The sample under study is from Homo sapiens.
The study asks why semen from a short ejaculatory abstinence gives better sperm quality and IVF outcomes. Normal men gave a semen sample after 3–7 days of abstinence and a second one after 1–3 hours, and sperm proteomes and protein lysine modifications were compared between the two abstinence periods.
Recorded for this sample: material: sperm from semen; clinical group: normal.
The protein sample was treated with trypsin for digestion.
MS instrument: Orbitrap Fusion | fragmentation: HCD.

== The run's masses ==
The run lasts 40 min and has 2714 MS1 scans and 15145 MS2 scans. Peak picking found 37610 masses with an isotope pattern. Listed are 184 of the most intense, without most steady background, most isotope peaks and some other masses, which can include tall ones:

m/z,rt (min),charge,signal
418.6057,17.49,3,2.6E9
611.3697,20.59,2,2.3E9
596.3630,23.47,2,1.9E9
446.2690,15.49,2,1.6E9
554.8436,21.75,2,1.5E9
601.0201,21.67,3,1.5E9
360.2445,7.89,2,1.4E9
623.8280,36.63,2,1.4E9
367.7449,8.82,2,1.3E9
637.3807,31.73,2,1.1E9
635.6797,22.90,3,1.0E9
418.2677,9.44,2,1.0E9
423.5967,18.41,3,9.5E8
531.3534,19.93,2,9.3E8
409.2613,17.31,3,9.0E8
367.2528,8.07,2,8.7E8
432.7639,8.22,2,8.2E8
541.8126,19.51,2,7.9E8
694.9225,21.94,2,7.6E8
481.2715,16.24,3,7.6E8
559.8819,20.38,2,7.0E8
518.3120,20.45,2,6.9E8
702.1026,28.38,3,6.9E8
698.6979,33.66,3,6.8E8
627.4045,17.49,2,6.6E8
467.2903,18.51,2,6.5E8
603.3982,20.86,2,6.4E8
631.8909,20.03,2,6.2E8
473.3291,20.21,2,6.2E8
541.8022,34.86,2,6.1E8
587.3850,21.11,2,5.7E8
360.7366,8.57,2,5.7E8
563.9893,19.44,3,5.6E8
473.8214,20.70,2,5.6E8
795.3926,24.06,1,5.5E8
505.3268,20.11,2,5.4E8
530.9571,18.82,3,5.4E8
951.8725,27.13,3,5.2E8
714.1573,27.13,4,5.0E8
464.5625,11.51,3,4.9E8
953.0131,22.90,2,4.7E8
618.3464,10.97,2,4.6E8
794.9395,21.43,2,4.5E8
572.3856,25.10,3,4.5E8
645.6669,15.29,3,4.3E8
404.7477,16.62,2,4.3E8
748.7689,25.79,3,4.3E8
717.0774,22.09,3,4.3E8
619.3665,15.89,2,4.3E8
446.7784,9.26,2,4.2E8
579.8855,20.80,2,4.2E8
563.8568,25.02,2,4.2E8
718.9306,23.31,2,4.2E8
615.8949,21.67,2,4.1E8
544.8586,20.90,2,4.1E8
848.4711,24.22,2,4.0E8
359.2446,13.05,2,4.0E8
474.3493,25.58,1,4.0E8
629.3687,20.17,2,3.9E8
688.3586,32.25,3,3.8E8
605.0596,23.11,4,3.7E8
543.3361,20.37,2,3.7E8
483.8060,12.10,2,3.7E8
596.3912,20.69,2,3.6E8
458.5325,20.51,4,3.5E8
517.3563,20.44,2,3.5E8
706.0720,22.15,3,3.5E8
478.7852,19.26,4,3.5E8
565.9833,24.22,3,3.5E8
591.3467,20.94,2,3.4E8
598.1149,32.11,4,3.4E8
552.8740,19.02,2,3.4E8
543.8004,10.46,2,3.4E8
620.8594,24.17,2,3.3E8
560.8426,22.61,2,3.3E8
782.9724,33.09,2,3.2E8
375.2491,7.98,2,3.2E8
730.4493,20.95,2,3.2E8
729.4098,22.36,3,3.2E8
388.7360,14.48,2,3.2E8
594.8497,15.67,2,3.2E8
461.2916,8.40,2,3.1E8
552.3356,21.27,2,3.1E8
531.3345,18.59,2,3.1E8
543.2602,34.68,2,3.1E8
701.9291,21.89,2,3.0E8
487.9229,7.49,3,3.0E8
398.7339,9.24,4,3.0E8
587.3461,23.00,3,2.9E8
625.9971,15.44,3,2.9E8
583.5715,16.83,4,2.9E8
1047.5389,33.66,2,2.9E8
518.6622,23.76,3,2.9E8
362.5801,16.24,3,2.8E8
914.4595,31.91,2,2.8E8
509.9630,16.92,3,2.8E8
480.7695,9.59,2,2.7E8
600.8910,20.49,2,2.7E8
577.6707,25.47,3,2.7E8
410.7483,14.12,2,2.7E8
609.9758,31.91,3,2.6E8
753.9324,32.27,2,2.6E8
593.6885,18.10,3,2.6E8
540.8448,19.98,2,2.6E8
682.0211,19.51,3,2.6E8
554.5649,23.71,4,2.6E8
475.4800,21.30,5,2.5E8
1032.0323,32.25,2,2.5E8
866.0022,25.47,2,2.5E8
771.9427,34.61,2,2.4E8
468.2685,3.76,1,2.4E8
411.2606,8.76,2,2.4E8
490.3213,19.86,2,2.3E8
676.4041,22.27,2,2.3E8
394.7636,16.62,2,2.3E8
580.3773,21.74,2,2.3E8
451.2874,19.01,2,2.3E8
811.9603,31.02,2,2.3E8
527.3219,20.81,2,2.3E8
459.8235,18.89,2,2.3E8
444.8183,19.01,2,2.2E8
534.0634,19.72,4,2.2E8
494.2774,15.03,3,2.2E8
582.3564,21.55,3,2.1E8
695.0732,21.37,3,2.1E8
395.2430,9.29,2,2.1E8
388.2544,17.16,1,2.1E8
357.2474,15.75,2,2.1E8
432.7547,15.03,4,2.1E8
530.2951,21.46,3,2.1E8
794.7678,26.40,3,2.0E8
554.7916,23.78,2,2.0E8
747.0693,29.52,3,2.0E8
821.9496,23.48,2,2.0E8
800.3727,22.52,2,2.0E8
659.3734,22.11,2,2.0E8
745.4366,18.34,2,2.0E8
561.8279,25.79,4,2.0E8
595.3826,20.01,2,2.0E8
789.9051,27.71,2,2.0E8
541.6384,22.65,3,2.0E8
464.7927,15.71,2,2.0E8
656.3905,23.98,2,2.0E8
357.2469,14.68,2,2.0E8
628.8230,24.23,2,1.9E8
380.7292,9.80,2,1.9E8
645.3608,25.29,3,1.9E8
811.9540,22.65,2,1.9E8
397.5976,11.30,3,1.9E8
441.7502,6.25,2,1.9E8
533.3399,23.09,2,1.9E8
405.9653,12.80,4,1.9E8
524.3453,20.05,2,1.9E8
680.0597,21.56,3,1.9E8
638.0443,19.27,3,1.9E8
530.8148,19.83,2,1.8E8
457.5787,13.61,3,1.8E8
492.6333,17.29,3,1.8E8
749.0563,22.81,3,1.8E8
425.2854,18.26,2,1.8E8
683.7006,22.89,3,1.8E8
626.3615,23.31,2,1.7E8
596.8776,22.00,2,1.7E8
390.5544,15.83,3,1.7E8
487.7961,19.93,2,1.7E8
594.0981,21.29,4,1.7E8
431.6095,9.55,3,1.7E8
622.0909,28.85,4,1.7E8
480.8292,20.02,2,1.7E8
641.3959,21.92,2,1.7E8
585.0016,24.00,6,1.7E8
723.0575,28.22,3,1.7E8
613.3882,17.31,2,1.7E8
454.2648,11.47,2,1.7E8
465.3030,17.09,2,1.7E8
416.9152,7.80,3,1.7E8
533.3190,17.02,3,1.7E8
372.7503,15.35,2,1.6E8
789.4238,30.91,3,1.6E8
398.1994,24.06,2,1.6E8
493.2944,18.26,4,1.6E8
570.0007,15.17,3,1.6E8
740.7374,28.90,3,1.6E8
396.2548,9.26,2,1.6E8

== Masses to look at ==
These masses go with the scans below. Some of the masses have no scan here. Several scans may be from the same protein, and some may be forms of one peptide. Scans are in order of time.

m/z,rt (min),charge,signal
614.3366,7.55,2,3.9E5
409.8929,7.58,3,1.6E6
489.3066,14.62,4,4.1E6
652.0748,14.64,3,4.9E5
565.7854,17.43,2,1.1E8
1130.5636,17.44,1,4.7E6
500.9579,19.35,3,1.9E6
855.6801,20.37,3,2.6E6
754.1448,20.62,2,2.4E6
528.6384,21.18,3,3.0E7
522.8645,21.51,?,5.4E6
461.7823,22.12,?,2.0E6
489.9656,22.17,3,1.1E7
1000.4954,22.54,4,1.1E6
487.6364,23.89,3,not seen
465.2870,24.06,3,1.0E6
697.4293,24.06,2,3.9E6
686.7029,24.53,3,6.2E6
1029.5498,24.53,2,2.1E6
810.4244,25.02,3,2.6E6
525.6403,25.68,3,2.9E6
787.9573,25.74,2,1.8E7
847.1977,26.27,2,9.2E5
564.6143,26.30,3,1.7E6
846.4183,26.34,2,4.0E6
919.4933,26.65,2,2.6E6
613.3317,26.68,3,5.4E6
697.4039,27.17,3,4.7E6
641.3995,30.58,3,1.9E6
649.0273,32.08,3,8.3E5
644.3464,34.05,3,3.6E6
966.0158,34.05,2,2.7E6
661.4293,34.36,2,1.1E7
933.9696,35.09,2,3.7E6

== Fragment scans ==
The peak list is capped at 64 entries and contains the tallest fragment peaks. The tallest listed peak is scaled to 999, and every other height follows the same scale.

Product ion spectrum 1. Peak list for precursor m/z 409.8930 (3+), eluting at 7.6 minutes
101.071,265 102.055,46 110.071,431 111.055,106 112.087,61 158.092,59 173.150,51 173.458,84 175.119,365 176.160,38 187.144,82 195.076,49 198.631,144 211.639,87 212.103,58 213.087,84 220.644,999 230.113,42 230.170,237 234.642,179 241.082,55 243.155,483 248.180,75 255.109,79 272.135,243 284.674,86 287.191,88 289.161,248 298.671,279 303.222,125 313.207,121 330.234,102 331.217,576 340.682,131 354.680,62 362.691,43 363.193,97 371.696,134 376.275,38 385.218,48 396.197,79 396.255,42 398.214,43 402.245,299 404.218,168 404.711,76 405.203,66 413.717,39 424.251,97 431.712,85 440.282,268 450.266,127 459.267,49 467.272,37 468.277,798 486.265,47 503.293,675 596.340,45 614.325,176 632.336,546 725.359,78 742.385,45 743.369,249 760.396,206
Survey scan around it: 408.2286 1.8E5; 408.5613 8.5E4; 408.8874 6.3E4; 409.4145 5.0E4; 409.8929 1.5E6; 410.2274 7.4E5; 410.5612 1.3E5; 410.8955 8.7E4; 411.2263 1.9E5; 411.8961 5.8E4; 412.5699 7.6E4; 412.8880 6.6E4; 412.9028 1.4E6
Leading candidate: (tmt)-THQETLNR [high, 99%]
From: Uncharacterized protein C3orf20 (C3orf20, Q8ND61)
Fragment ions: b2 at 468.28, y4 at 503.29, b1 at 331.22, y5 at 632.34, immonium H at 110.07, y1 at 175.12, y3 at 402.25, b3++ at 298.67, a2 at 440.28, immonium Q at 101.07, y6-NH3 at 743.37, y2 at 289.16, y2-NH3 at 272.14, tag ion at 230.17, y6 at 760.40, b2++ at 234.64, y5-H2O at 614.33, precursor-NH3+++ at 404.22, y6-H2O++ at 371.70, b2-H2O at 450.27, a1 at 303.22, b4++ at 363.19, b5-H2O++ at 404.71, b5-NH3++ at 405.20, b4-NH3++ at 354.68, immonium R-NH3 at 112.09, y1-NH3 at 158.09, y3-NH3 at 385.22, y4-NH3 at 486.27, immonium E at 102.06, b3 at 596.34, y6-H2O at 742.39, b5++ at 413.72

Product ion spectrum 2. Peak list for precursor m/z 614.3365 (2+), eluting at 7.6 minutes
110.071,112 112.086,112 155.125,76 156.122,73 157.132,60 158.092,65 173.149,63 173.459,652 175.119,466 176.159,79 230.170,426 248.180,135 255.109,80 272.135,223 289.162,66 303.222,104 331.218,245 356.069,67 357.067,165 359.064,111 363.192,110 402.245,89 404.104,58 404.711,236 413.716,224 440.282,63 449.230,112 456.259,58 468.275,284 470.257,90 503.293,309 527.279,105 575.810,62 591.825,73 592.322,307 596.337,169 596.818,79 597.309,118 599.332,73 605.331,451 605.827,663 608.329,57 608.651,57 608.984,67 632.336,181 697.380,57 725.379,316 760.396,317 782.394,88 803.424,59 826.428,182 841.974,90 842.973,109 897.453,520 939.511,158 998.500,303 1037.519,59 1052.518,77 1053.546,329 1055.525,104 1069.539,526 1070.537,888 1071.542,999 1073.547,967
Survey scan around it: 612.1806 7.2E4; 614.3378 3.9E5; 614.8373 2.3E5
The same neutral mass as scan 1, at another charge and at about the same time. The peaks in common include scan 1's b4++, b5++, y1, y2, y3, y4, y5 and y6.
Leading candidate: (tmt)-THQETLNR [high, 99%]
From: Uncharacterized protein C3orf20 (C3orf20, Q8ND61)
Fragment ions: precursor-NH3++ at 605.83, y7 at 897.45, y1 at 175.12, precursor-H2O++ at 605.33, tag ion at 230.17, b7 at 1053.55, y6 at 760.40, b4 at 725.38, y4 at 503.29, b2 at 468.28, b1 at 331.22, b5-H2O++ at 404.71, b5++ at 413.72, y2-NH3 at 272.14, b5 at 826.43, y5 at 632.34, b3 at 596.34, b6 at 939.51, immonium H at 110.07, immonium R-NH3 at 112.09, y7++ at 449.23, b4++ at 363.19, b7++ at 527.28, a1 at 303.22, b6++ at 470.26, y3 at 402.25, y2 at 289.16, y1-NH3 at 158.09, a2 at 440.28, a4 at 697.38

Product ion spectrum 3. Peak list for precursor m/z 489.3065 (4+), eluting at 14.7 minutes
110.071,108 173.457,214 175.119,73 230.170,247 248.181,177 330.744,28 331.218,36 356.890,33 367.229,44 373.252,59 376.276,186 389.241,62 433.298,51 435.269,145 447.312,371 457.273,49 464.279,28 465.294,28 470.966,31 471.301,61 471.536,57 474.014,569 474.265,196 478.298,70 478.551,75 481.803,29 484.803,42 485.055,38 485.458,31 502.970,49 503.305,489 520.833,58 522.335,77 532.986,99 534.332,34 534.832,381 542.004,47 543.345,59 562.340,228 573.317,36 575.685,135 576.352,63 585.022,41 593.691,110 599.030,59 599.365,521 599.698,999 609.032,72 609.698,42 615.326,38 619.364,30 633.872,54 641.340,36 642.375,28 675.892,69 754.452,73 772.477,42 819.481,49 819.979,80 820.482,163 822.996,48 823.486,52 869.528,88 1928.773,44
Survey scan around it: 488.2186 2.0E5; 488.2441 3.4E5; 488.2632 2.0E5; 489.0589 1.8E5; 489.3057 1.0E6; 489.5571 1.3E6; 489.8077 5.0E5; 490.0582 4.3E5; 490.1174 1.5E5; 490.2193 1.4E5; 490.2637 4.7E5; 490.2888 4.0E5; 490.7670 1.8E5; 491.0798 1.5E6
Leading candidate: (tmt)-TK(tmt)GPSRPPLDAK(tmt) [high, 99%]
From: DNA dC->dU-editing enzyme APOBEC-3G (APOBEC3G, Q9HC16)
Fragment ions: b10+++ at 503.31, b6-NH3++ at 534.83, y2 at 447.31, tag ion at 230.17, y3 at 562.34, y1 at 376.28, y6++ at 435.27, y6 at 869.53, b10++ at 754.45, b6++ at 543.35, b3++ at 373.25, y10++ at 633.87, y11+++ at 542.00, y5 at 772.48, precursor-H2O++++ at 484.80, precursor-H2O++++ iso1 at 485.06, b1 at 331.22, b5++ at 465.29

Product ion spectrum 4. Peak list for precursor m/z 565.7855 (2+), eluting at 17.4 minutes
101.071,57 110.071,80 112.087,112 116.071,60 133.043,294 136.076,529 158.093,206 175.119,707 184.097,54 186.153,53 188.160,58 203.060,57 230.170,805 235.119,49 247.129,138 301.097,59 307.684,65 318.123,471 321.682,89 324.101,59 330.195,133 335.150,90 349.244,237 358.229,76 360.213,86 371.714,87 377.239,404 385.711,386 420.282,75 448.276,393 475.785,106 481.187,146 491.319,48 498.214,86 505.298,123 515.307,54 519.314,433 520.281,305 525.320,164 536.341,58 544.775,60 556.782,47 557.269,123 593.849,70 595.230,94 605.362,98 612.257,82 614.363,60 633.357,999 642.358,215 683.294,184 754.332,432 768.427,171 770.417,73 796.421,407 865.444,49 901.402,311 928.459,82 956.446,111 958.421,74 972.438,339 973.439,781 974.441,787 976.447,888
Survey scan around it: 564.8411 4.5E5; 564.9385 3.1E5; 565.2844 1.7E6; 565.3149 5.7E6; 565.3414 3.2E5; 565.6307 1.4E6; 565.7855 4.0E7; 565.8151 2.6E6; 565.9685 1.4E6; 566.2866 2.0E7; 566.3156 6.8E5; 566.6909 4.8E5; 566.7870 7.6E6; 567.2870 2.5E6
Leading candidate: (tmt)-FAANYC(cam)R [high, 99%]
From: Pyruvate dehydrogenase E1 component subunit alpha, testis-specific form, mitochondrial (PDHA2, P29803)
Fragment ions: b4 at 633.36, tag ion at 230.17, y1 at 175.12, immonium Y at 136.08, y2-NH3 at 318.12, b3 at 519.31, y6 at 754.33, b5 at 796.42, b1 at 377.24, b2 at 448.28, immonium C(cam) at 133.04, a1 at 349.24, y1-NH3 at 158.09, y5 at 683.29, a5 at 768.43, y3-NH3 at 481.19, precursor-NH3++ at 557.27, immonium R-NH3 at 112.09, b6 at 956.45, a4 at 605.36, y4-NH3 at 595.23, y2 at 335.15, y3 at 498.21, y4 at 612.26, a6 at 928.46, a2 at 420.28, int(YC(cam)) at 324.10, a3 at 491.32, precursor-H2O++ at 556.78

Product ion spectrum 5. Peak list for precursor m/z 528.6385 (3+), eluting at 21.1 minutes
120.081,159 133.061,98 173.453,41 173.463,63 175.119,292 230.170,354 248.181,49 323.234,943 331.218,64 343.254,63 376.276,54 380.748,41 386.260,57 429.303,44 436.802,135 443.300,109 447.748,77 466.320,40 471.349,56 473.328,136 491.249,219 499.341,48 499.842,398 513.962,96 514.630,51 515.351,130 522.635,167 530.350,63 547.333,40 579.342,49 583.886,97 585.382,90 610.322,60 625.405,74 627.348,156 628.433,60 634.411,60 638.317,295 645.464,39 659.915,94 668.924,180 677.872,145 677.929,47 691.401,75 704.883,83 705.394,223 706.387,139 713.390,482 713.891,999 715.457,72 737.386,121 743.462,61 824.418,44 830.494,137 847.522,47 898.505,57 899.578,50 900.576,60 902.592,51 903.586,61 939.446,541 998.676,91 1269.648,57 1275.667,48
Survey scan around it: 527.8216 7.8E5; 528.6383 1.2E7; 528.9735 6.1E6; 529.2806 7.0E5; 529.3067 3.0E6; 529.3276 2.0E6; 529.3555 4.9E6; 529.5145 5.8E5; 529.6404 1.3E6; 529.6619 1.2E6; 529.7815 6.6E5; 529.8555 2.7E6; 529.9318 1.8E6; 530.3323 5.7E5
Leading candidate: (tmt)-TC(cam)FVSDLK(tmt)R [high, 99%]
From: Actin-related protein 10 (ACTR10, Q9NZ32)
Fragment ions: y3++ at 323.23, b6 at 939.45, tag ion at 230.17, b3 at 638.32, y1 at 175.12, b8++ at 705.39, b2 at 491.25, precursor-H2O+++ at 522.64, immonium F at 120.08, y8++ at 627.35, y5-NH3 at 830.49, y2-NH3 at 515.35, b4 at 737.39, b1 at 331.22, y4-NH3 at 743.46, a3 at 610.32, y3-NH3 at 628.43, int(LK(tmt)) at 471.35, y5 at 847.52, b5 at 824.42, y4++ at 380.75, y7++ at 547.33, y3 at 645.46

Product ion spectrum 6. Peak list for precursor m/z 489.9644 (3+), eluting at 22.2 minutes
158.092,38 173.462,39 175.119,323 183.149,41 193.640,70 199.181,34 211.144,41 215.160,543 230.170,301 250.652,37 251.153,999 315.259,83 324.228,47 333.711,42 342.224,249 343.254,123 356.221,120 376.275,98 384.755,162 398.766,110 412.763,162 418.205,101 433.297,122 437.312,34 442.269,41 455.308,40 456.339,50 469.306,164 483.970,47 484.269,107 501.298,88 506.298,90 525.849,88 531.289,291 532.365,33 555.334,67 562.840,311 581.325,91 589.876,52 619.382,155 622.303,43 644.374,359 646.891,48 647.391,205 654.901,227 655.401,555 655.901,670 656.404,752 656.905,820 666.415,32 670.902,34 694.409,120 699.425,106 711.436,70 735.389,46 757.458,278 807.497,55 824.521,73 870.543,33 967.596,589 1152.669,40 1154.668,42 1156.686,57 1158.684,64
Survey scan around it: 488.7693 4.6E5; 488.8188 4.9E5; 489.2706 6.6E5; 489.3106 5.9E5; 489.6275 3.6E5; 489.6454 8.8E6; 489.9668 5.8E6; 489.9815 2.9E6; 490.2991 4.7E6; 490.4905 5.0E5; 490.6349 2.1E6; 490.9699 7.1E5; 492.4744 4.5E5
Leading candidate: (tmt)-RDPIIILQDR [fairly high, 90%]
From: Pyruvate dehydrogenase E1 component subunit alpha, testis-specific form, mitochondrial (PDHA2, P29803)
Fragment ions: b2++ at 251.15, y8 at 967.60, y5 at 644.37, y1 at 175.12, tag ion at 230.17, y4 at 531.29, y6 at 757.46, b9++ at 647.39, b6++ at 469.31, b5++ at 412.76, b4-NH3 at 694.41, b4++ at 356.22, b2-NH3 at 484.27, y3 at 418.21, b3-NH3 at 581.33, b2 at 501.30, b7++ at 525.85, b5 at 824.52, b4 at 711.44, b1++ at 193.64, b5-NH3 at 807.50, b8++ at 589.88, int(PII) at 324.23, int(PI-CO) at 183.15, int(PI) at 211.14, y1-NH3 at 158.09, int(PIII) at 437.31, y7 at 870.54

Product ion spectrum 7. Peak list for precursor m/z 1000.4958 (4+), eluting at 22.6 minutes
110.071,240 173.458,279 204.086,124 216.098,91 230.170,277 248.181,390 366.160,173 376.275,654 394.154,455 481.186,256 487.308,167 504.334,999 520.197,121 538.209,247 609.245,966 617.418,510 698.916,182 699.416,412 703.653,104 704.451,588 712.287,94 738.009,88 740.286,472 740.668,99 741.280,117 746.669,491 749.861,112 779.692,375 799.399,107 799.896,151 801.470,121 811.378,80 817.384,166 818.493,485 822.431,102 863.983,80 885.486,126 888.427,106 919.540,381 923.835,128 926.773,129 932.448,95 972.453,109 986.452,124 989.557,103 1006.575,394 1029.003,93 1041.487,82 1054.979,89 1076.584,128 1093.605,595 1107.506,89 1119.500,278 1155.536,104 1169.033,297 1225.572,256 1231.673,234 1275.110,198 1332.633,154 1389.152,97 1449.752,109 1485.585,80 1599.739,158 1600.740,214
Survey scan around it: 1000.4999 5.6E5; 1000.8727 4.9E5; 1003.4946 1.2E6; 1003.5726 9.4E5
Leading candidate: no peptide assigned

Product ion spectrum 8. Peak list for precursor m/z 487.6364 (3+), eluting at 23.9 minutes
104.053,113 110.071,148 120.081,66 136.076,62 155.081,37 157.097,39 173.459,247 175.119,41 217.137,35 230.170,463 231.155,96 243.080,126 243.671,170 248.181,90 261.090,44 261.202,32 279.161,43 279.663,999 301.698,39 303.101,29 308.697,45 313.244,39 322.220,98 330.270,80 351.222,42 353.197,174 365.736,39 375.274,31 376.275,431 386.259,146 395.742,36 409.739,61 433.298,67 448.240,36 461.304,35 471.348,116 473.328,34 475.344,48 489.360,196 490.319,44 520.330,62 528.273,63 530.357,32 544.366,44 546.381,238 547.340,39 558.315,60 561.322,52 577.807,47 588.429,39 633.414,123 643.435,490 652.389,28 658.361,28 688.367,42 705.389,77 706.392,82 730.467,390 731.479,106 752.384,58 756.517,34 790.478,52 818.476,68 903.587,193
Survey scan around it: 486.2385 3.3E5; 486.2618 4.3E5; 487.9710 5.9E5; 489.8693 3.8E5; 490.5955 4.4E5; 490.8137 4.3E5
Leading candidate: (tmt)-RGN(deam)FIPGLK(tmt) [high, 98%]
From: Pyruvate dehydrogenase E1 component subunit alpha, testis-specific form, mitochondrial (PDHA2, P29803)
Fragment ions: b3++ at 279.66, y4 at 643.44, tag ion at 230.17, y1 at 376.28, y3 at 546.38, y2 at 489.36, y6 at 903.59, b4++ at 353.20, y2-H2O at 471.35, y4++ at 322.22, b4 at 705.39, b5 at 818.48, immonium F at 120.08, b5++ at 409.74, b3 at 558.32, a5 at 790.48, b4-NH3 at 688.37, int(PG) at 155.08, y5 at 756.52

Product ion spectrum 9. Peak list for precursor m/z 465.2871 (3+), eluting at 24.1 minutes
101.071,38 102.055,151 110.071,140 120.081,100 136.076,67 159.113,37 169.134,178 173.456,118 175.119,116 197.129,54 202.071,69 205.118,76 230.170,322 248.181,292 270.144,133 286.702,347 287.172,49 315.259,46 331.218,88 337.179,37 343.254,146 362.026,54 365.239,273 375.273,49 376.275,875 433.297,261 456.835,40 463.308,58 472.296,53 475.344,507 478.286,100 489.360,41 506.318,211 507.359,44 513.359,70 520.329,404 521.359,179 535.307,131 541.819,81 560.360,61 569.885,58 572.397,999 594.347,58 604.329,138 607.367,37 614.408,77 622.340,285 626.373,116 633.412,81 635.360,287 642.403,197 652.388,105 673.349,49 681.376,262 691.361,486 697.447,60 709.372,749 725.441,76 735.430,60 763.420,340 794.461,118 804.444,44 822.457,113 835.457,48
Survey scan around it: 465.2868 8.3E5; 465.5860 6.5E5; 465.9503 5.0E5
Leading candidate: (tmt)-TFGSSLPVK(tmt) [high, 99%]
From: Nuclear pore complex protein Nup133 (NUP133, Q8WUM0)
Fragment ions: y3 at 572.40, y1 at 376.28, b5 at 709.37, y2 at 475.34, b5-H2O at 691.36, y3++ at 286.70, tag ion at 230.17, b4 at 622.34, a5 at 681.38, int(PV-CO) at 169.13, b4-H2O at 604.33, b3 at 535.31, a6 at 794.46, b6 at 822.46, b2 at 478.29, immonium F at 120.08, b1 at 331.22, a4 at 594.35, int(PV) at 197.13, b6-H2O at 804.44

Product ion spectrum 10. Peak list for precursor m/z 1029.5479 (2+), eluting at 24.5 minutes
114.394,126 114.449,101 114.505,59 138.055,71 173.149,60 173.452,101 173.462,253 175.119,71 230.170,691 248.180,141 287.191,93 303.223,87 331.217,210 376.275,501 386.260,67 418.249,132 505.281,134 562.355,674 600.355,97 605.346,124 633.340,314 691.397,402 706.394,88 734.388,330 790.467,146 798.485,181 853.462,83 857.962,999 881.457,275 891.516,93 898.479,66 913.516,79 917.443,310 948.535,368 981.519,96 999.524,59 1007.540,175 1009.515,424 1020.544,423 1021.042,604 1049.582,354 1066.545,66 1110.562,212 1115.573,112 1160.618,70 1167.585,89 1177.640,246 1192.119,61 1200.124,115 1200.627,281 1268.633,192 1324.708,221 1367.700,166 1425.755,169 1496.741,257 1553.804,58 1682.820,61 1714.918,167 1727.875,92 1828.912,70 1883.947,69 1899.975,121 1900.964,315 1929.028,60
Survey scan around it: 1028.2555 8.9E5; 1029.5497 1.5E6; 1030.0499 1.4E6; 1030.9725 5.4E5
Leading candidate: (tmt)-TSSQTFQTGTVEWK(tmt) [high, 99%]
From: Peptide-N(4)-(N-acetyl-beta-glucosaminyl)asparagine amidase (NGLY1, Q96IV0)
Fragment ions: tag ion at 230.17, y2 at 562.36, precursor-NH3++ at 1021.04, y1 at 376.28, b7 at 1009.52, precursor-H2O++ at 1020.54, y3 at 691.40, y6 at 948.54, y7 at 1049.58, b5 at 734.39, b4 at 633.34, b6 at 881.46, b12 at 1496.74, y8 at 1177.64, y9 at 1324.71, b8 at 1110.56, b1 at 331.22, b10 at 1268.63, y10 at 1425.76, b11 at 1367.70, y4 at 790.47, b3 at 505.28, b2 at 418.25, a4 at 605.35, a7 at 981.52, y5 at 891.52, y13 at 1727.88, b9 at 1167.59, a5 at 706.39, a1 at 303.22, a6 at 853.46, y8-NH3 at 1160.62, b13 at 1682.82, y11 at 1553.80

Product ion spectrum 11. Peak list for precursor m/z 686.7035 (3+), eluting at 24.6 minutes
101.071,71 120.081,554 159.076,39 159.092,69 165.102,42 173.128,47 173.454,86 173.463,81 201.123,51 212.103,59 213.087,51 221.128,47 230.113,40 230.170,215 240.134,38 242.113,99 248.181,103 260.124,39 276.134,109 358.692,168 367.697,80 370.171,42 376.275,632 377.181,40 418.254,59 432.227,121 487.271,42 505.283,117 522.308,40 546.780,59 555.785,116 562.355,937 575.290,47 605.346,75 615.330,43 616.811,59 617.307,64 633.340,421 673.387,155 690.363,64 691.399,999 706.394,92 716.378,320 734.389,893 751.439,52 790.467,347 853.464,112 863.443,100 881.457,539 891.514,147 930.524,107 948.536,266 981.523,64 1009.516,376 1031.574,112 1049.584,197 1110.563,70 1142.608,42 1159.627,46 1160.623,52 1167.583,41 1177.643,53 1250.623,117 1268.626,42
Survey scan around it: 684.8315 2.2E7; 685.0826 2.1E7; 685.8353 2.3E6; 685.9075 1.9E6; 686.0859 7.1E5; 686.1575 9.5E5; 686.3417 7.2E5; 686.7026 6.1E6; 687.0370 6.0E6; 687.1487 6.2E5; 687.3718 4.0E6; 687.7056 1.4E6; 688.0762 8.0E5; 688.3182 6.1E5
The same neutral mass as scan 10, at another charge and at about the same time. Shared peaks include that scan's y1, y2, y3, y4, y5, y6, y7 and y8.
Leading candidate: (tmt)-TSSQTFQTGTVEWK(tmt) [high, 99%]
From: Peptide-N(4)-(N-acetyl-beta-glucosaminyl)asparagine amidase (NGLY1, Q96IV0)
Fragment ions: y3 at 691.40, y2 at 562.36, b5 at 734.39, y1 at 376.28, immonium F at 120.08, b6 at 881.46, b4 at 633.34, b7 at 1009.52, y4 at 790.47, b5-H2O at 716.38, y6 at 948.54, tag ion at 230.17, y7 at 1049.58, y3-H2O at 673.39, y5 at 891.51, b3 at 505.28, b10-H2O at 1250.62, y7-H2O at 1031.57, a6 at 853.46, int(FQ) at 276.13, y6-H2O at 930.52, b6-H2O at 863.44, int(TGT-H2O) at 242.11, a5 at 706.39, a4 at 605.35, immonium Q at 101.07, b8 at 1110.56, immonium W at 159.09, a7 at 981.52, b2 at 418.25, int(QT-H2O) at 212.10, y8 at 1177.64, y8-NH3 at 1160.62, int(TV) at 201.12, int(TV-CO) at 173.13, y8-H2O at 1159.63, b4-H2O at 615.33, b10 at 1268.63, b3-H2O at 487.27, b9 at 1167.58, int(QTF) at 377.18, int(QT) at 230.11, int(TGT) at 260.12, int(TG) at 159.08

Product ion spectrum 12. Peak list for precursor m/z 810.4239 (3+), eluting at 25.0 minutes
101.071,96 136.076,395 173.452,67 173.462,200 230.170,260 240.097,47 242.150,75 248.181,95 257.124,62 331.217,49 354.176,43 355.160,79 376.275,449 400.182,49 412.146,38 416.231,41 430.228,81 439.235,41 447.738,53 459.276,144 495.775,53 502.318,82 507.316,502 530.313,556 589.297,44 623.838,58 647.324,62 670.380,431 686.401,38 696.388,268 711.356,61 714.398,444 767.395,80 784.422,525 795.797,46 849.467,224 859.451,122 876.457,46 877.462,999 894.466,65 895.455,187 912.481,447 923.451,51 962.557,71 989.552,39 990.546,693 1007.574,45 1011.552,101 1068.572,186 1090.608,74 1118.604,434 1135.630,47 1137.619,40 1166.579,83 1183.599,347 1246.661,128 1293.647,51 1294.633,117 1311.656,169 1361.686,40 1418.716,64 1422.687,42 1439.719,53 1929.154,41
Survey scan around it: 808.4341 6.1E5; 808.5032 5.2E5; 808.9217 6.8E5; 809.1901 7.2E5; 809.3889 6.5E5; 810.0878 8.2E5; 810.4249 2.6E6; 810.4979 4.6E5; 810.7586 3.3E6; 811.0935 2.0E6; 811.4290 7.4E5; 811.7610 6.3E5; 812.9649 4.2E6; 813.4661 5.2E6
Leading candidate: (tmt)-TQAPSYLQQN(deam)GVQNYMK(tmt) [high, 99%]
From: Cullin-5 (CUL5, Q93034)
Fragment ions: b6 at 877.46, b7 at 990.55, b3 at 530.31, y4 at 784.42, y2 at 507.32, y1 at 376.28, y5 at 912.48, b5 at 714.40, b8 at 1118.60, y3 at 670.38, immonium Y at 136.08, y8 at 1183.60, b5-H2O at 696.39, tag ion at 230.17, a6 at 849.47, y5-NH3 at 895.46, y7 at 1068.57, y9 at 1311.66, b2 at 459.28, b9 at 1246.66, b6-H2O at 859.45, y9-NH3 at 1294.63, y6 at 1011.55, immonium Q at 101.07, y8-NH3 at 1166.58, a3 at 502.32, y4-NH3 at 767.40, int(LQ) at 242.15, a8 at 1090.61, a7 at 962.56, b11 at 1418.72, int(QQ) at 257.12, y10 at 1439.72, b1 at 331.22, int(QN(deam)GV) at 400.18, int(PSYLQ) at 589.30, y10-NH3 at 1422.69, b10 at 1361.69, a5 at 686.40

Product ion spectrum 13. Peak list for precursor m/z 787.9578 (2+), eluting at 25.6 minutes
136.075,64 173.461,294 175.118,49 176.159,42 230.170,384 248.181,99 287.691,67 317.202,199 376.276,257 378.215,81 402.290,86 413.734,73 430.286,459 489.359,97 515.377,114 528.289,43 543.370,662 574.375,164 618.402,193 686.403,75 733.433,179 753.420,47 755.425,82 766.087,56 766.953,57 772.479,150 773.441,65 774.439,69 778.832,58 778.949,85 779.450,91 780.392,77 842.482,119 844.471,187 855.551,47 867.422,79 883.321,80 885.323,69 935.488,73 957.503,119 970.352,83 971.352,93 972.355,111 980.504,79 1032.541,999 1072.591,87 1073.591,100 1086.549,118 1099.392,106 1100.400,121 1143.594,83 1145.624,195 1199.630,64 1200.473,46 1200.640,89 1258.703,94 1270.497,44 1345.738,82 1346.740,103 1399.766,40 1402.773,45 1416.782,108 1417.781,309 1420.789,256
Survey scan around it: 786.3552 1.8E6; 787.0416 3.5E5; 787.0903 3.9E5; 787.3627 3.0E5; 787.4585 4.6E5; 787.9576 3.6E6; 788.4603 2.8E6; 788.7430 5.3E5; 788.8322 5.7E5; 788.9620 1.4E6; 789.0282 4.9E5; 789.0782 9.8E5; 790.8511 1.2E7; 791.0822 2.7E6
Leading candidate: (tmt)-SLLPSDDELK(tmt) [high, 99%]
From: Peptide-N(4)-(N-acetyl-beta-glucosaminyl)asparagine amidase (NGLY1, Q96IV0)
Fragment ions: y7 at 1032.54, b3 at 543.37, b2 at 430.29, tag ion at 230.17, y1 at 376.28, b1 at 317.20, y8 at 1145.62, y3 at 618.40, y4 at 733.43, b6 at 842.48, b7 at 957.50, b8 at 1086.55, a3 at 515.38, y2 at 489.36, y9 at 1258.70, precursor-H2O++ iso1 at 779.45, b9 iso1 at 1200.64, a2 at 402.29, precursor-H2O++ at 778.95, y6 at 935.49, b9 at 1199.63

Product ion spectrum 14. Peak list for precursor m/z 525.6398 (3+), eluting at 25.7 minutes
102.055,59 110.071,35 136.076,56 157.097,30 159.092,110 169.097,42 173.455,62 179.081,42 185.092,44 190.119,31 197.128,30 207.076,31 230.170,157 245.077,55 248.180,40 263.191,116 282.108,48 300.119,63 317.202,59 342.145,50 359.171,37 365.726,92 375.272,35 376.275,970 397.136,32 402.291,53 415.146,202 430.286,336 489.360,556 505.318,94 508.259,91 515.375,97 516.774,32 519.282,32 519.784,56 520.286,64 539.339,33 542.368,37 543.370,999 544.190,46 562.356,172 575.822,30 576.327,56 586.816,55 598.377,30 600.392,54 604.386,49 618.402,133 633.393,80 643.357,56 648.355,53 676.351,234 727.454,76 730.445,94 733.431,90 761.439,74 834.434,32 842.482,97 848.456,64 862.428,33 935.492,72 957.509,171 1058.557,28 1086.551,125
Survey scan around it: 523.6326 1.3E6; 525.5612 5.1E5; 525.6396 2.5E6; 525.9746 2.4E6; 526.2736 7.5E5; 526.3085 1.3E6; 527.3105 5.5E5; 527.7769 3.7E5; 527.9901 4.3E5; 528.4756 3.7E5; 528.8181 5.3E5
Same neutral mass as scan 13, at another charge and at about the same time. Shared peaks include that scan's b6, b7, b8, y1, y2, y3, y4 and y6.
Leading candidate: (tmt)-SLLPSDDELK(tmt) [high, 99%]
From: Peptide-N(4)-(N-acetyl-beta-glucosaminyl)asparagine amidase (NGLY1, Q96IV0)
Fragment ions: b3 at 543.37, y1 at 376.28, y2 at 489.36, b2 at 430.29, int(PSDD) at 415.15, b7 at 957.51, tag ion at 230.17, y3 at 618.40, b8 at 1086.55, b6 at 842.48, a3 at 515.38, y7-NH3++ at 508.26, y4 at 733.43, b5 at 727.45, y6 at 935.49, y5 at 848.46, int(PSD) at 300.12, b1 at 317.20, immonium E at 102.06, int(DE) at 245.08, y3-H2O at 600.39, a2 at 402.29, int(PSD-H2O) at 282.11, int(PSDDE) at 544.19, int(PS) at 185.09, y7++ at 516.77, int(PS-CO) at 157.10, a8 at 1058.56

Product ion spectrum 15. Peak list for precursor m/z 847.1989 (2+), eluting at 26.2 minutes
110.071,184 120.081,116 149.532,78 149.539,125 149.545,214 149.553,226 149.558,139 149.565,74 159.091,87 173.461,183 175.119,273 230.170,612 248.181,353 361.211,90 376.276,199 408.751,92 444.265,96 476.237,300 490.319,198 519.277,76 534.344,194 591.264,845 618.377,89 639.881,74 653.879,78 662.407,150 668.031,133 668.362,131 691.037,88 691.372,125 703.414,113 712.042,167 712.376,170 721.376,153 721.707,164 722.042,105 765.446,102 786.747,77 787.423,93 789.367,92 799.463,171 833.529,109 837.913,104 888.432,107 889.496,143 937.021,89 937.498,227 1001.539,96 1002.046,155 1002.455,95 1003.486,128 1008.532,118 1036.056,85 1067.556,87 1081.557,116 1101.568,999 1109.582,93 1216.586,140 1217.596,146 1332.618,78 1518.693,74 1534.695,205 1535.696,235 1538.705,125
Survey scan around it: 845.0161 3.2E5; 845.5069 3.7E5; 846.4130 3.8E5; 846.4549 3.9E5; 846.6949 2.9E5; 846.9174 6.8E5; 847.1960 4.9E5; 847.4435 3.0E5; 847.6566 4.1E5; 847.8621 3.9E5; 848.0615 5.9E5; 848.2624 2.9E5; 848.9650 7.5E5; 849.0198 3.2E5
Leading candidate: not identified

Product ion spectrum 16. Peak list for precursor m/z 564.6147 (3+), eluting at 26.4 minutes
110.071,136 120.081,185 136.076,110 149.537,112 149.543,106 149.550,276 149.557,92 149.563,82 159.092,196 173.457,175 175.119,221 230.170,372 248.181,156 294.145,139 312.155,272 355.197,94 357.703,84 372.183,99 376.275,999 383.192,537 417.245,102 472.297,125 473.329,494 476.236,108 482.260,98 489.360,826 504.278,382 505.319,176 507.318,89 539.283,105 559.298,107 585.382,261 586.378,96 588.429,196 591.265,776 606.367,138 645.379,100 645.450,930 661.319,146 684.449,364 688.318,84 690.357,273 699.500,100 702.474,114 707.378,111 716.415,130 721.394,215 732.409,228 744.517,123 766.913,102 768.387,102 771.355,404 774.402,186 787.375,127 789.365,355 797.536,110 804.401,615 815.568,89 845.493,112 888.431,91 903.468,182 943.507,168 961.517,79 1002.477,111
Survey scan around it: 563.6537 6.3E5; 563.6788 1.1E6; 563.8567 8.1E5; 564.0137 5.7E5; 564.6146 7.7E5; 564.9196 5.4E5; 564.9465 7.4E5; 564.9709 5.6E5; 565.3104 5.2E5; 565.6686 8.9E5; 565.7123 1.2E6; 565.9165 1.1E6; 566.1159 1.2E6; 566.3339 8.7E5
Leading candidate: (tmt)-MDDPTVNWSIER [high, 99%]
From: Eukaryotic peptide chain release factor GTP-binding subunit ERF3B (GSPT2, Q8IYD1)
Fragment ions: b3 at 591.27, y6 at 804.40, b5-H2O at 771.36, y4 at 504.28, tag ion at 230.17, b5 at 789.37, y5 at 690.36, y1 at 175.12, immonium W at 159.09, y7 at 903.47, y6-NH3 at 787.38, b7 at 1002.48, b2 at 476.24, y3 at 417.25, b6 at 888.43, b4 at 688.32

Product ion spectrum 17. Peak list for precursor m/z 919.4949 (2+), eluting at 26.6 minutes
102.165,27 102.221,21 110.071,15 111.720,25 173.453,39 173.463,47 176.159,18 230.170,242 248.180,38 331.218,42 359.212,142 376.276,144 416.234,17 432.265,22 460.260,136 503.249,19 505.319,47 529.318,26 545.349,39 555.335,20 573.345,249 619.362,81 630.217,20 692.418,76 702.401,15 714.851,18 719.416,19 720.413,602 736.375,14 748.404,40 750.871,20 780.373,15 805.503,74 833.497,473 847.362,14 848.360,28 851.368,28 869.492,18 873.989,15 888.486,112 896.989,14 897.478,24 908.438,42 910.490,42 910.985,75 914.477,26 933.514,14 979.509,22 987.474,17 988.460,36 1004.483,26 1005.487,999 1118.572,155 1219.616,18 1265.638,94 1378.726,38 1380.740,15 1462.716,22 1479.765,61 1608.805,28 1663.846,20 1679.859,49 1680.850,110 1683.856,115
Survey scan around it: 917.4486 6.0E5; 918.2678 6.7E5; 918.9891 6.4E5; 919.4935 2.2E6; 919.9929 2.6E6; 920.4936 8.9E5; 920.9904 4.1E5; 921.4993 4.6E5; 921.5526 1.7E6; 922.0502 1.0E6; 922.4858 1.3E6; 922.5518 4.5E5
Leading candidate: (tmt)-ETLFIPC(cam)ENEK(tmt) [high, 99%]
From: Peptide-N(4)-(N-acetyl-beta-glucosaminyl)asparagine amidase (NGLY1, Q96IV0)
Fragment ions: y6 at 1005.49, b4 at 720.41, b5 at 833.50, b3 at 573.35, tag ion at 230.17, y7 at 1118.57, y1 at 376.28, b1 at 359.21, b2 at 460.26, y8 at 1265.64, y3 at 619.36, a4 at 692.42, precursor-NH3++ at 910.99, a5 at 805.50, y10 at 1479.77, y2 at 505.32, y5 at 908.44, precursor-H2O++ at 910.49, a1 at 331.22, y4 at 748.40, a3 at 545.35, y9 at 1378.73, y6-NH3 at 988.46, a2 at 432.27, b10 at 1462.72, b3-H2O at 555.34, int(PC(cam)ENE) at 630.22, y6++ at 503.25, b8 at 1219.62, y6-H2O at 987.47, b4-H2O at 702.40

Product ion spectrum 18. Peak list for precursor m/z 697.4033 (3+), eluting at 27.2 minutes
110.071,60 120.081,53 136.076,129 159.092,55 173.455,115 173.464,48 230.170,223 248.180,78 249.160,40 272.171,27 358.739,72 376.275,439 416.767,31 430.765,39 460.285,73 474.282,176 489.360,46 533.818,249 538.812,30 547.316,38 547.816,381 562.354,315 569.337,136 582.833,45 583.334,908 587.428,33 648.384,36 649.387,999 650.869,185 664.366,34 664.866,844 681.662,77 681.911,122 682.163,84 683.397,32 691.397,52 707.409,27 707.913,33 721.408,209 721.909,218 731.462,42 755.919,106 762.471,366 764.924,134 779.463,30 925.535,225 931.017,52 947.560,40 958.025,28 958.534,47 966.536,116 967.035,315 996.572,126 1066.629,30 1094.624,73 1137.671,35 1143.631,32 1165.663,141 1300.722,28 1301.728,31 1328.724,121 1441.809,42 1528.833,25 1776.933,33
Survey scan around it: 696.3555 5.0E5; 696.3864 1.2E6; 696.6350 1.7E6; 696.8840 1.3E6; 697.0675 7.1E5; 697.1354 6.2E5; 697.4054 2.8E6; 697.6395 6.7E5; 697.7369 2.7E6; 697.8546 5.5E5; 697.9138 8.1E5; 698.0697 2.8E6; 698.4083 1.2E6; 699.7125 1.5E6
Leading candidate: (tmt)-K(tmt)EGSSFAYISWK(tmt) [high, 99%]
From: Peptide-N(4)-(N-acetyl-beta-glucosaminyl)asparagine amidase (NGLY1, Q96IV0)
Fragment ions: y3 at 649.39, b7++ at 583.33, b8++ at 664.87, y1 at 376.28, b6++ at 547.82, y4 at 762.47, y2 at 562.35, y5 at 925.54, tag ion at 230.17, b9++ iso1 at 721.91, b9++ at 721.41, b5++ at 474.28, b7 at 1165.66, b10++ at 764.92, immonium Y at 136.08, y6 at 996.57, b8 at 1328.72, b10-H2O++ at 755.92, b6 at 1094.62, b2++ at 358.74, immonium W at 159.09, immonium F at 120.08, precursor-H2O+++ at 691.40, b9 at 1441.81, b5 at 947.56, b4++ at 430.77, a7 at 1137.67, b1 at 587.43, y7 at 1143.63, a8 iso1 at 1301.73, b6-H2O++ at 538.81, a6 at 1066.63, a8 at 1300.72, b10 at 1528.83

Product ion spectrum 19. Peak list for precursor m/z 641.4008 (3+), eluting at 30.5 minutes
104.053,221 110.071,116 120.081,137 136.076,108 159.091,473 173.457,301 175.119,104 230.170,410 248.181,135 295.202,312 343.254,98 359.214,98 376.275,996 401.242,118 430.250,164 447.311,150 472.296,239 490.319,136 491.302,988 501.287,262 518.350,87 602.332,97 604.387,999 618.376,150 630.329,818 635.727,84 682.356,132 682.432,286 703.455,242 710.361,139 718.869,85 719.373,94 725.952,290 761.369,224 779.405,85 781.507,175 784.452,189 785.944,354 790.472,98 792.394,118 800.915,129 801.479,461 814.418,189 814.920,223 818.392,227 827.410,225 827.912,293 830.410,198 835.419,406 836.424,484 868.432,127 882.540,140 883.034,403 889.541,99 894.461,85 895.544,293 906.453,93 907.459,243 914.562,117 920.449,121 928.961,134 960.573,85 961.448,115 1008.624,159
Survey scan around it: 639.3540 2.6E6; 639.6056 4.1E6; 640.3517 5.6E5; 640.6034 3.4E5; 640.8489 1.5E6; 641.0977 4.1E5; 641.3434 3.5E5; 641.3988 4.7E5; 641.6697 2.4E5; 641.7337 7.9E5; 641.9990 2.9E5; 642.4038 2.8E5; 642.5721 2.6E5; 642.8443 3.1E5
Leading candidate: (tmt)-LEPIVNLLPDK(tmt)GR [high, 99%]
From: Regulator of MON1-CCZ1 complex (RMC1, Q96DM3)
Fragment ions: y5 at 801.48, tag ion at 230.17, y3++ at 295.20, b6 at 895.54, y11++ at 725.95, b4 at 682.43, b2 at 472.30, y5-NH3 at 784.45, b5 at 781.51, b7 at 1008.62, y5++ at 401.24, y6 at 914.56, y1 at 175.12, y12++ at 790.47, b1 at 343.25, precursor-NH3+++ at 635.73

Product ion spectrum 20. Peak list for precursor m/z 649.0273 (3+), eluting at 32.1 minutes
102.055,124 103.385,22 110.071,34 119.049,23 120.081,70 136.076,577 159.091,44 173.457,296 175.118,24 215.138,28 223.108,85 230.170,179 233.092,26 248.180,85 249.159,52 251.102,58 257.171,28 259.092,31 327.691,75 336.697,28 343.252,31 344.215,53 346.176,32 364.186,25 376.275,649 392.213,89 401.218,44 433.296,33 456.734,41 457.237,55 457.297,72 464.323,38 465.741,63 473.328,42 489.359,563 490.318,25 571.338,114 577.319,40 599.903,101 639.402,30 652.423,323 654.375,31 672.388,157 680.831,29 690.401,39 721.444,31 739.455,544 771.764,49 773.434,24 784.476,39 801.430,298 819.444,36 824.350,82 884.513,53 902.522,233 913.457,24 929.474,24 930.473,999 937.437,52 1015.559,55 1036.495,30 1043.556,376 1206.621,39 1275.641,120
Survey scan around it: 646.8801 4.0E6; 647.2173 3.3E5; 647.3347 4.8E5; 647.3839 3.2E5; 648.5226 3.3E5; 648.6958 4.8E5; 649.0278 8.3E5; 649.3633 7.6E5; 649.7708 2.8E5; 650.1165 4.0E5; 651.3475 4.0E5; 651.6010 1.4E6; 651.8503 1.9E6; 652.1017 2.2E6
Leading candidate: (tmt)-NINTEELYSYLK(tmt) [high, 99%]
From: Actin-related protein 10 (ACTR10, Q9NZ32)
Fragment ions: b6 at 930.47, y1 at 376.28, immonium Y at 136.08, y2 at 489.36, y4 at 739.46, b7 at 1043.56, y3 at 652.42, b5 at 801.43, y5 at 902.52, tag ion at 230.17, b4 at 672.39, immonium E at 102.06, b9-H2O at 1275.64, b3 at 571.34, int(YS-CO) at 223.11, b2 at 457.30, int(YS) at 251.10, a7 at 1015.56, b1 at 344.22, y5-H2O at 884.51, b8 at 1206.62, int(LYS-H2O) at 346.18, y4-H2O at 721.44, int(EE) at 259.09, b4-H2O at 654.38, int(YS-H2O) at 233.09, int(LYS) at 364.19, a5 at 773.43

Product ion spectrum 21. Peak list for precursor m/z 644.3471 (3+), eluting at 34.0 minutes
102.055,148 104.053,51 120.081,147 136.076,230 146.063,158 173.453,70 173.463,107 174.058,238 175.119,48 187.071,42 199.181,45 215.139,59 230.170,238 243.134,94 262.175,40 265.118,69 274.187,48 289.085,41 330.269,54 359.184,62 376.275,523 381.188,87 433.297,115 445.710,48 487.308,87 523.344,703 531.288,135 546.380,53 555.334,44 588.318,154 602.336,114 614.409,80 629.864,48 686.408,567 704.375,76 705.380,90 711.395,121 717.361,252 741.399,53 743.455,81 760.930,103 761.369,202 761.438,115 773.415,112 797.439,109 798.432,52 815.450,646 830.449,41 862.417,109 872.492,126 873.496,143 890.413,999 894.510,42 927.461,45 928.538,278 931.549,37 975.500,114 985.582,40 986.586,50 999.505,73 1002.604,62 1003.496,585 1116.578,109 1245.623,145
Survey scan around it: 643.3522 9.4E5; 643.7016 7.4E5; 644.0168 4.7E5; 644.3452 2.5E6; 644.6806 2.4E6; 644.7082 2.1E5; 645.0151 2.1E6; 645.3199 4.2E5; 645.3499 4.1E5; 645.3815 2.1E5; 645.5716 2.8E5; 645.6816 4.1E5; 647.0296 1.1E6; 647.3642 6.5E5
Leading candidate: (ac)-MDDK(tmt)ELIEYFK(tmt) [high, 99%]
From: Translation initiation factor eIF2B subunit alpha (EIF2B1, Q14232)
Fragment ions: b5 at 890.41, y2 at 523.34, y4 at 815.45, b6 at 1003.50, y3 at 686.41, y1 at 376.28, y5 at 928.54, int(DDK(tmt)E) at 717.36, b1 at 174.06, tag ion at 230.17, immonium Y at 136.08, b4 at 761.37, a1 at 146.06, int(DDK(tmt)) at 588.32, immonium E at 102.06, immonium F at 120.08, b8 at 1245.62, int(DK(tmt)E) at 602.34, a6 at 975.50, y4-H2O at 797.44, b7 at 1116.58, a5 at 862.42, int(EL) at 243.13, int(K(tmt)E) at 487.31, b4++ at 381.19, int(EL-CO) at 215.14, immonium M at 104.05, b5++ at 445.71, b2 at 289.09, y2++ at 262.18
Further peaks fit a co-eluting peptide: (tmt)-EPVGEGEALLGMDLLR, charge 3, m/z 643.35; its peaks: y1 at 175.12, b3 at 555.33, y6 at 704.38, b5 at 741.40, b7 at 927.46

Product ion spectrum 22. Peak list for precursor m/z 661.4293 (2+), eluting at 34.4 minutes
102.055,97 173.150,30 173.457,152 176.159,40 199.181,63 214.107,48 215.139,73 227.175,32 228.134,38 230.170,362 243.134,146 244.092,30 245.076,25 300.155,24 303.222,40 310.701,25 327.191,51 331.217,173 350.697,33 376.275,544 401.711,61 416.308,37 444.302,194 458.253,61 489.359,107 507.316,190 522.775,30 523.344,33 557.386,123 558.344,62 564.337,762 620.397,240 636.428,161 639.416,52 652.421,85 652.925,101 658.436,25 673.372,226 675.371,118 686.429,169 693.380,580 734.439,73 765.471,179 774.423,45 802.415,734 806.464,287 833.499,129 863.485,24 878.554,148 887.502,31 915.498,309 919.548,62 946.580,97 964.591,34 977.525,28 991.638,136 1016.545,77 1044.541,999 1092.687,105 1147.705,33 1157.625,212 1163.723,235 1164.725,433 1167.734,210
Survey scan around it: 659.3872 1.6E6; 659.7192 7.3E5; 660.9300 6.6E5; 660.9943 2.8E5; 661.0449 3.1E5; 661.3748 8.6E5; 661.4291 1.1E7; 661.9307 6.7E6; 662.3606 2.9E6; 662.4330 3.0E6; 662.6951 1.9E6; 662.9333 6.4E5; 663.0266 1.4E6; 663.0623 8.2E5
Leading candidate: (tmt)-TLLEFLK(tmt) [high, 99%]
From: Translation initiation factor eIF2B subunit alpha (EIF2B1, Q14232)
Fragment ions: y1 at 376.28, tag ion at 230.17, b2 at 444.30, y4 at 765.47, b1 at 331.22, b4 at 686.43, y3 at 636.43, y5 at 878.55, y6 at 991.64, b5 at 833.50, b3 at 557.39, y2 at 489.36, precursor-H2O++ iso1 at 652.93, b6 at 946.58, immonium E at 102.06, precursor-H2O++ at 652.42, a1 at 303.22, a2 at 416.31, a4 at 658.44

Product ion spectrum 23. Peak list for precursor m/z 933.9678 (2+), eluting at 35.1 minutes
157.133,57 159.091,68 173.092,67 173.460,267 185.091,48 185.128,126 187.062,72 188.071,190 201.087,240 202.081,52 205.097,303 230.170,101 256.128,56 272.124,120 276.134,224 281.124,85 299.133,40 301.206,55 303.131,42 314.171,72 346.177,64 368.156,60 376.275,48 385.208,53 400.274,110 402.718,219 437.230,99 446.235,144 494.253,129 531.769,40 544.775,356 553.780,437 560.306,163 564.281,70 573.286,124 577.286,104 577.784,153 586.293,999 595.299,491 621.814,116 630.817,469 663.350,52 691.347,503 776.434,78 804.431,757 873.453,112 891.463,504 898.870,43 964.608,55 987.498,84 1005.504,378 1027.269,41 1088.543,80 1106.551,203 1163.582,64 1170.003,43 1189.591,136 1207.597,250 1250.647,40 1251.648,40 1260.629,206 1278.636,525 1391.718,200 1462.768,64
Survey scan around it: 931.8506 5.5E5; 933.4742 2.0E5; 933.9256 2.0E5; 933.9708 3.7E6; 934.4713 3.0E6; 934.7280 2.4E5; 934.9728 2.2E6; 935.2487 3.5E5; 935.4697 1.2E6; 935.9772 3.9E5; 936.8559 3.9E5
Leading candidate: none found

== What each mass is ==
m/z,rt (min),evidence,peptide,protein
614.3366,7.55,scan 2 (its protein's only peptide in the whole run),(tmt)-THQETLNR,C3orf20 (rests on one peptide)
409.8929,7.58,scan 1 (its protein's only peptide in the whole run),(tmt)-THQETLNR,C3orf20 (rests on one peptide)
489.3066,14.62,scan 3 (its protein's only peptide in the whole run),(tmt)-TK(tmt)GPSRPPLDAK(tmt),APOBEC3G (rests on one peptide)
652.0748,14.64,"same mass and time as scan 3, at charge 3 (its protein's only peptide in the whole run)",(tmt)-TK(tmt)GPSRPPLDAK(tmt),APOBEC3G (rests on one peptide)
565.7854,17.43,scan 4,(tmt)-FAANYC(cam)R,PDHA2
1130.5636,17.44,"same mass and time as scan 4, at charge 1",(tmt)-FAANYC(cam)R,PDHA2
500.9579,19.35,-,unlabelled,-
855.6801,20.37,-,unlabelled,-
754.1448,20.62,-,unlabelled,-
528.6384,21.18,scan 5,(tmt)-TC(cam)FVSDLK(tmt)R,ACTR10
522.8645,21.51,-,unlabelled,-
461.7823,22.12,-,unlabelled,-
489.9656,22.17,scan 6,(tmt)-RDPIIILQDR,PDHA2
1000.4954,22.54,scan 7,unlabelled,-
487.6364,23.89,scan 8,(tmt)-RGN(deam)FIPGLK(tmt),PDHA2
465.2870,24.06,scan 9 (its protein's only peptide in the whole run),(tmt)-TFGSSLPVK(tmt),NUP133 (rests on one peptide)
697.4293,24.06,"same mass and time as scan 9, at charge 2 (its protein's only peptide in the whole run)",(tmt)-TFGSSLPVK(tmt),NUP133 (rests on one peptide)
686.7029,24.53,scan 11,(tmt)-TSSQTFQTGTVEWK(tmt),NGLY1
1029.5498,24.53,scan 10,(tmt)-TSSQTFQTGTVEWK(tmt),NGLY1
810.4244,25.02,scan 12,(tmt)-TQAPSYLQQN(deam)GVQNYMK(tmt),CUL5
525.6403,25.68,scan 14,(tmt)-SLLPSDDELK(tmt),NGLY1
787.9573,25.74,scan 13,(tmt)-SLLPSDDELK(tmt),NGLY1
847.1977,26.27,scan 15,unlabelled,-
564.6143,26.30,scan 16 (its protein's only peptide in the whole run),(tmt)-MDDPTVNWSIER,GSPT2 (rests on one peptide)
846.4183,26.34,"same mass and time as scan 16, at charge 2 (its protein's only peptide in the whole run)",(tmt)-MDDPTVNWSIER,GSPT2 (rests on one peptide)
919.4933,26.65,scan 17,(tmt)-ETLFIPC(cam)ENEK(tmt),NGLY1
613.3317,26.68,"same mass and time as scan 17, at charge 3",(tmt)-ETLFIPC(cam)ENEK(tmt),NGLY1
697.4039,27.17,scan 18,(tmt)-K(tmt)EGSSFAYISWK(tmt),NGLY1
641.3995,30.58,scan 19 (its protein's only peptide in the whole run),(tmt)-LEPIVNLLPDK(tmt)GR,RMC1 (rests on one peptide)
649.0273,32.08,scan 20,(tmt)-NINTEELYSYLK(tmt),ACTR10
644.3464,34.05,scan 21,(ac)-MDDK(tmt)ELIEYFK(tmt),EIF2B1
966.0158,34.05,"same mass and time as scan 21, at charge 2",(ac)-MDDK(tmt)ELIEYFK(tmt),EIF2B1
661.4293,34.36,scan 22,(tmt)-TLLEFLK(tmt),EIF2B1
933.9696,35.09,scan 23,unlabelled,-

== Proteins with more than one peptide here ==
- Scans 4, 6 and 8: 3 peptides of Pyruvate dehydrogenase E1 component subunit alpha, testis-specific form, mitochondrial (PDHA2, P29803). These scans cover residues 243-251, 266-272 and 312-321 of its 388 residues.
- Scans 5 and 20: 2 peptides of Actin-related protein 10 (ACTR10, Q9NZ32). These scans cover residues 58-69 and 214-222 of its 417 residues.
- Scans 10, 11, 13, 14, 17 and 18: 4 peptides of Peptide-N(4)-(N-acetyl-beta-glucosaminyl)asparagine amidase (NGLY1, Q96IV0). These scans cover residues 263-272, 478-488, 543-554 and 571-584 of its 654 residues.
- Scans 21 and 22: 2 peptides of Translation initiation factor eIF2B subunit alpha (EIF2B1, Q14232). These scans cover residues 1-11 and 29-35 of its 305 residues.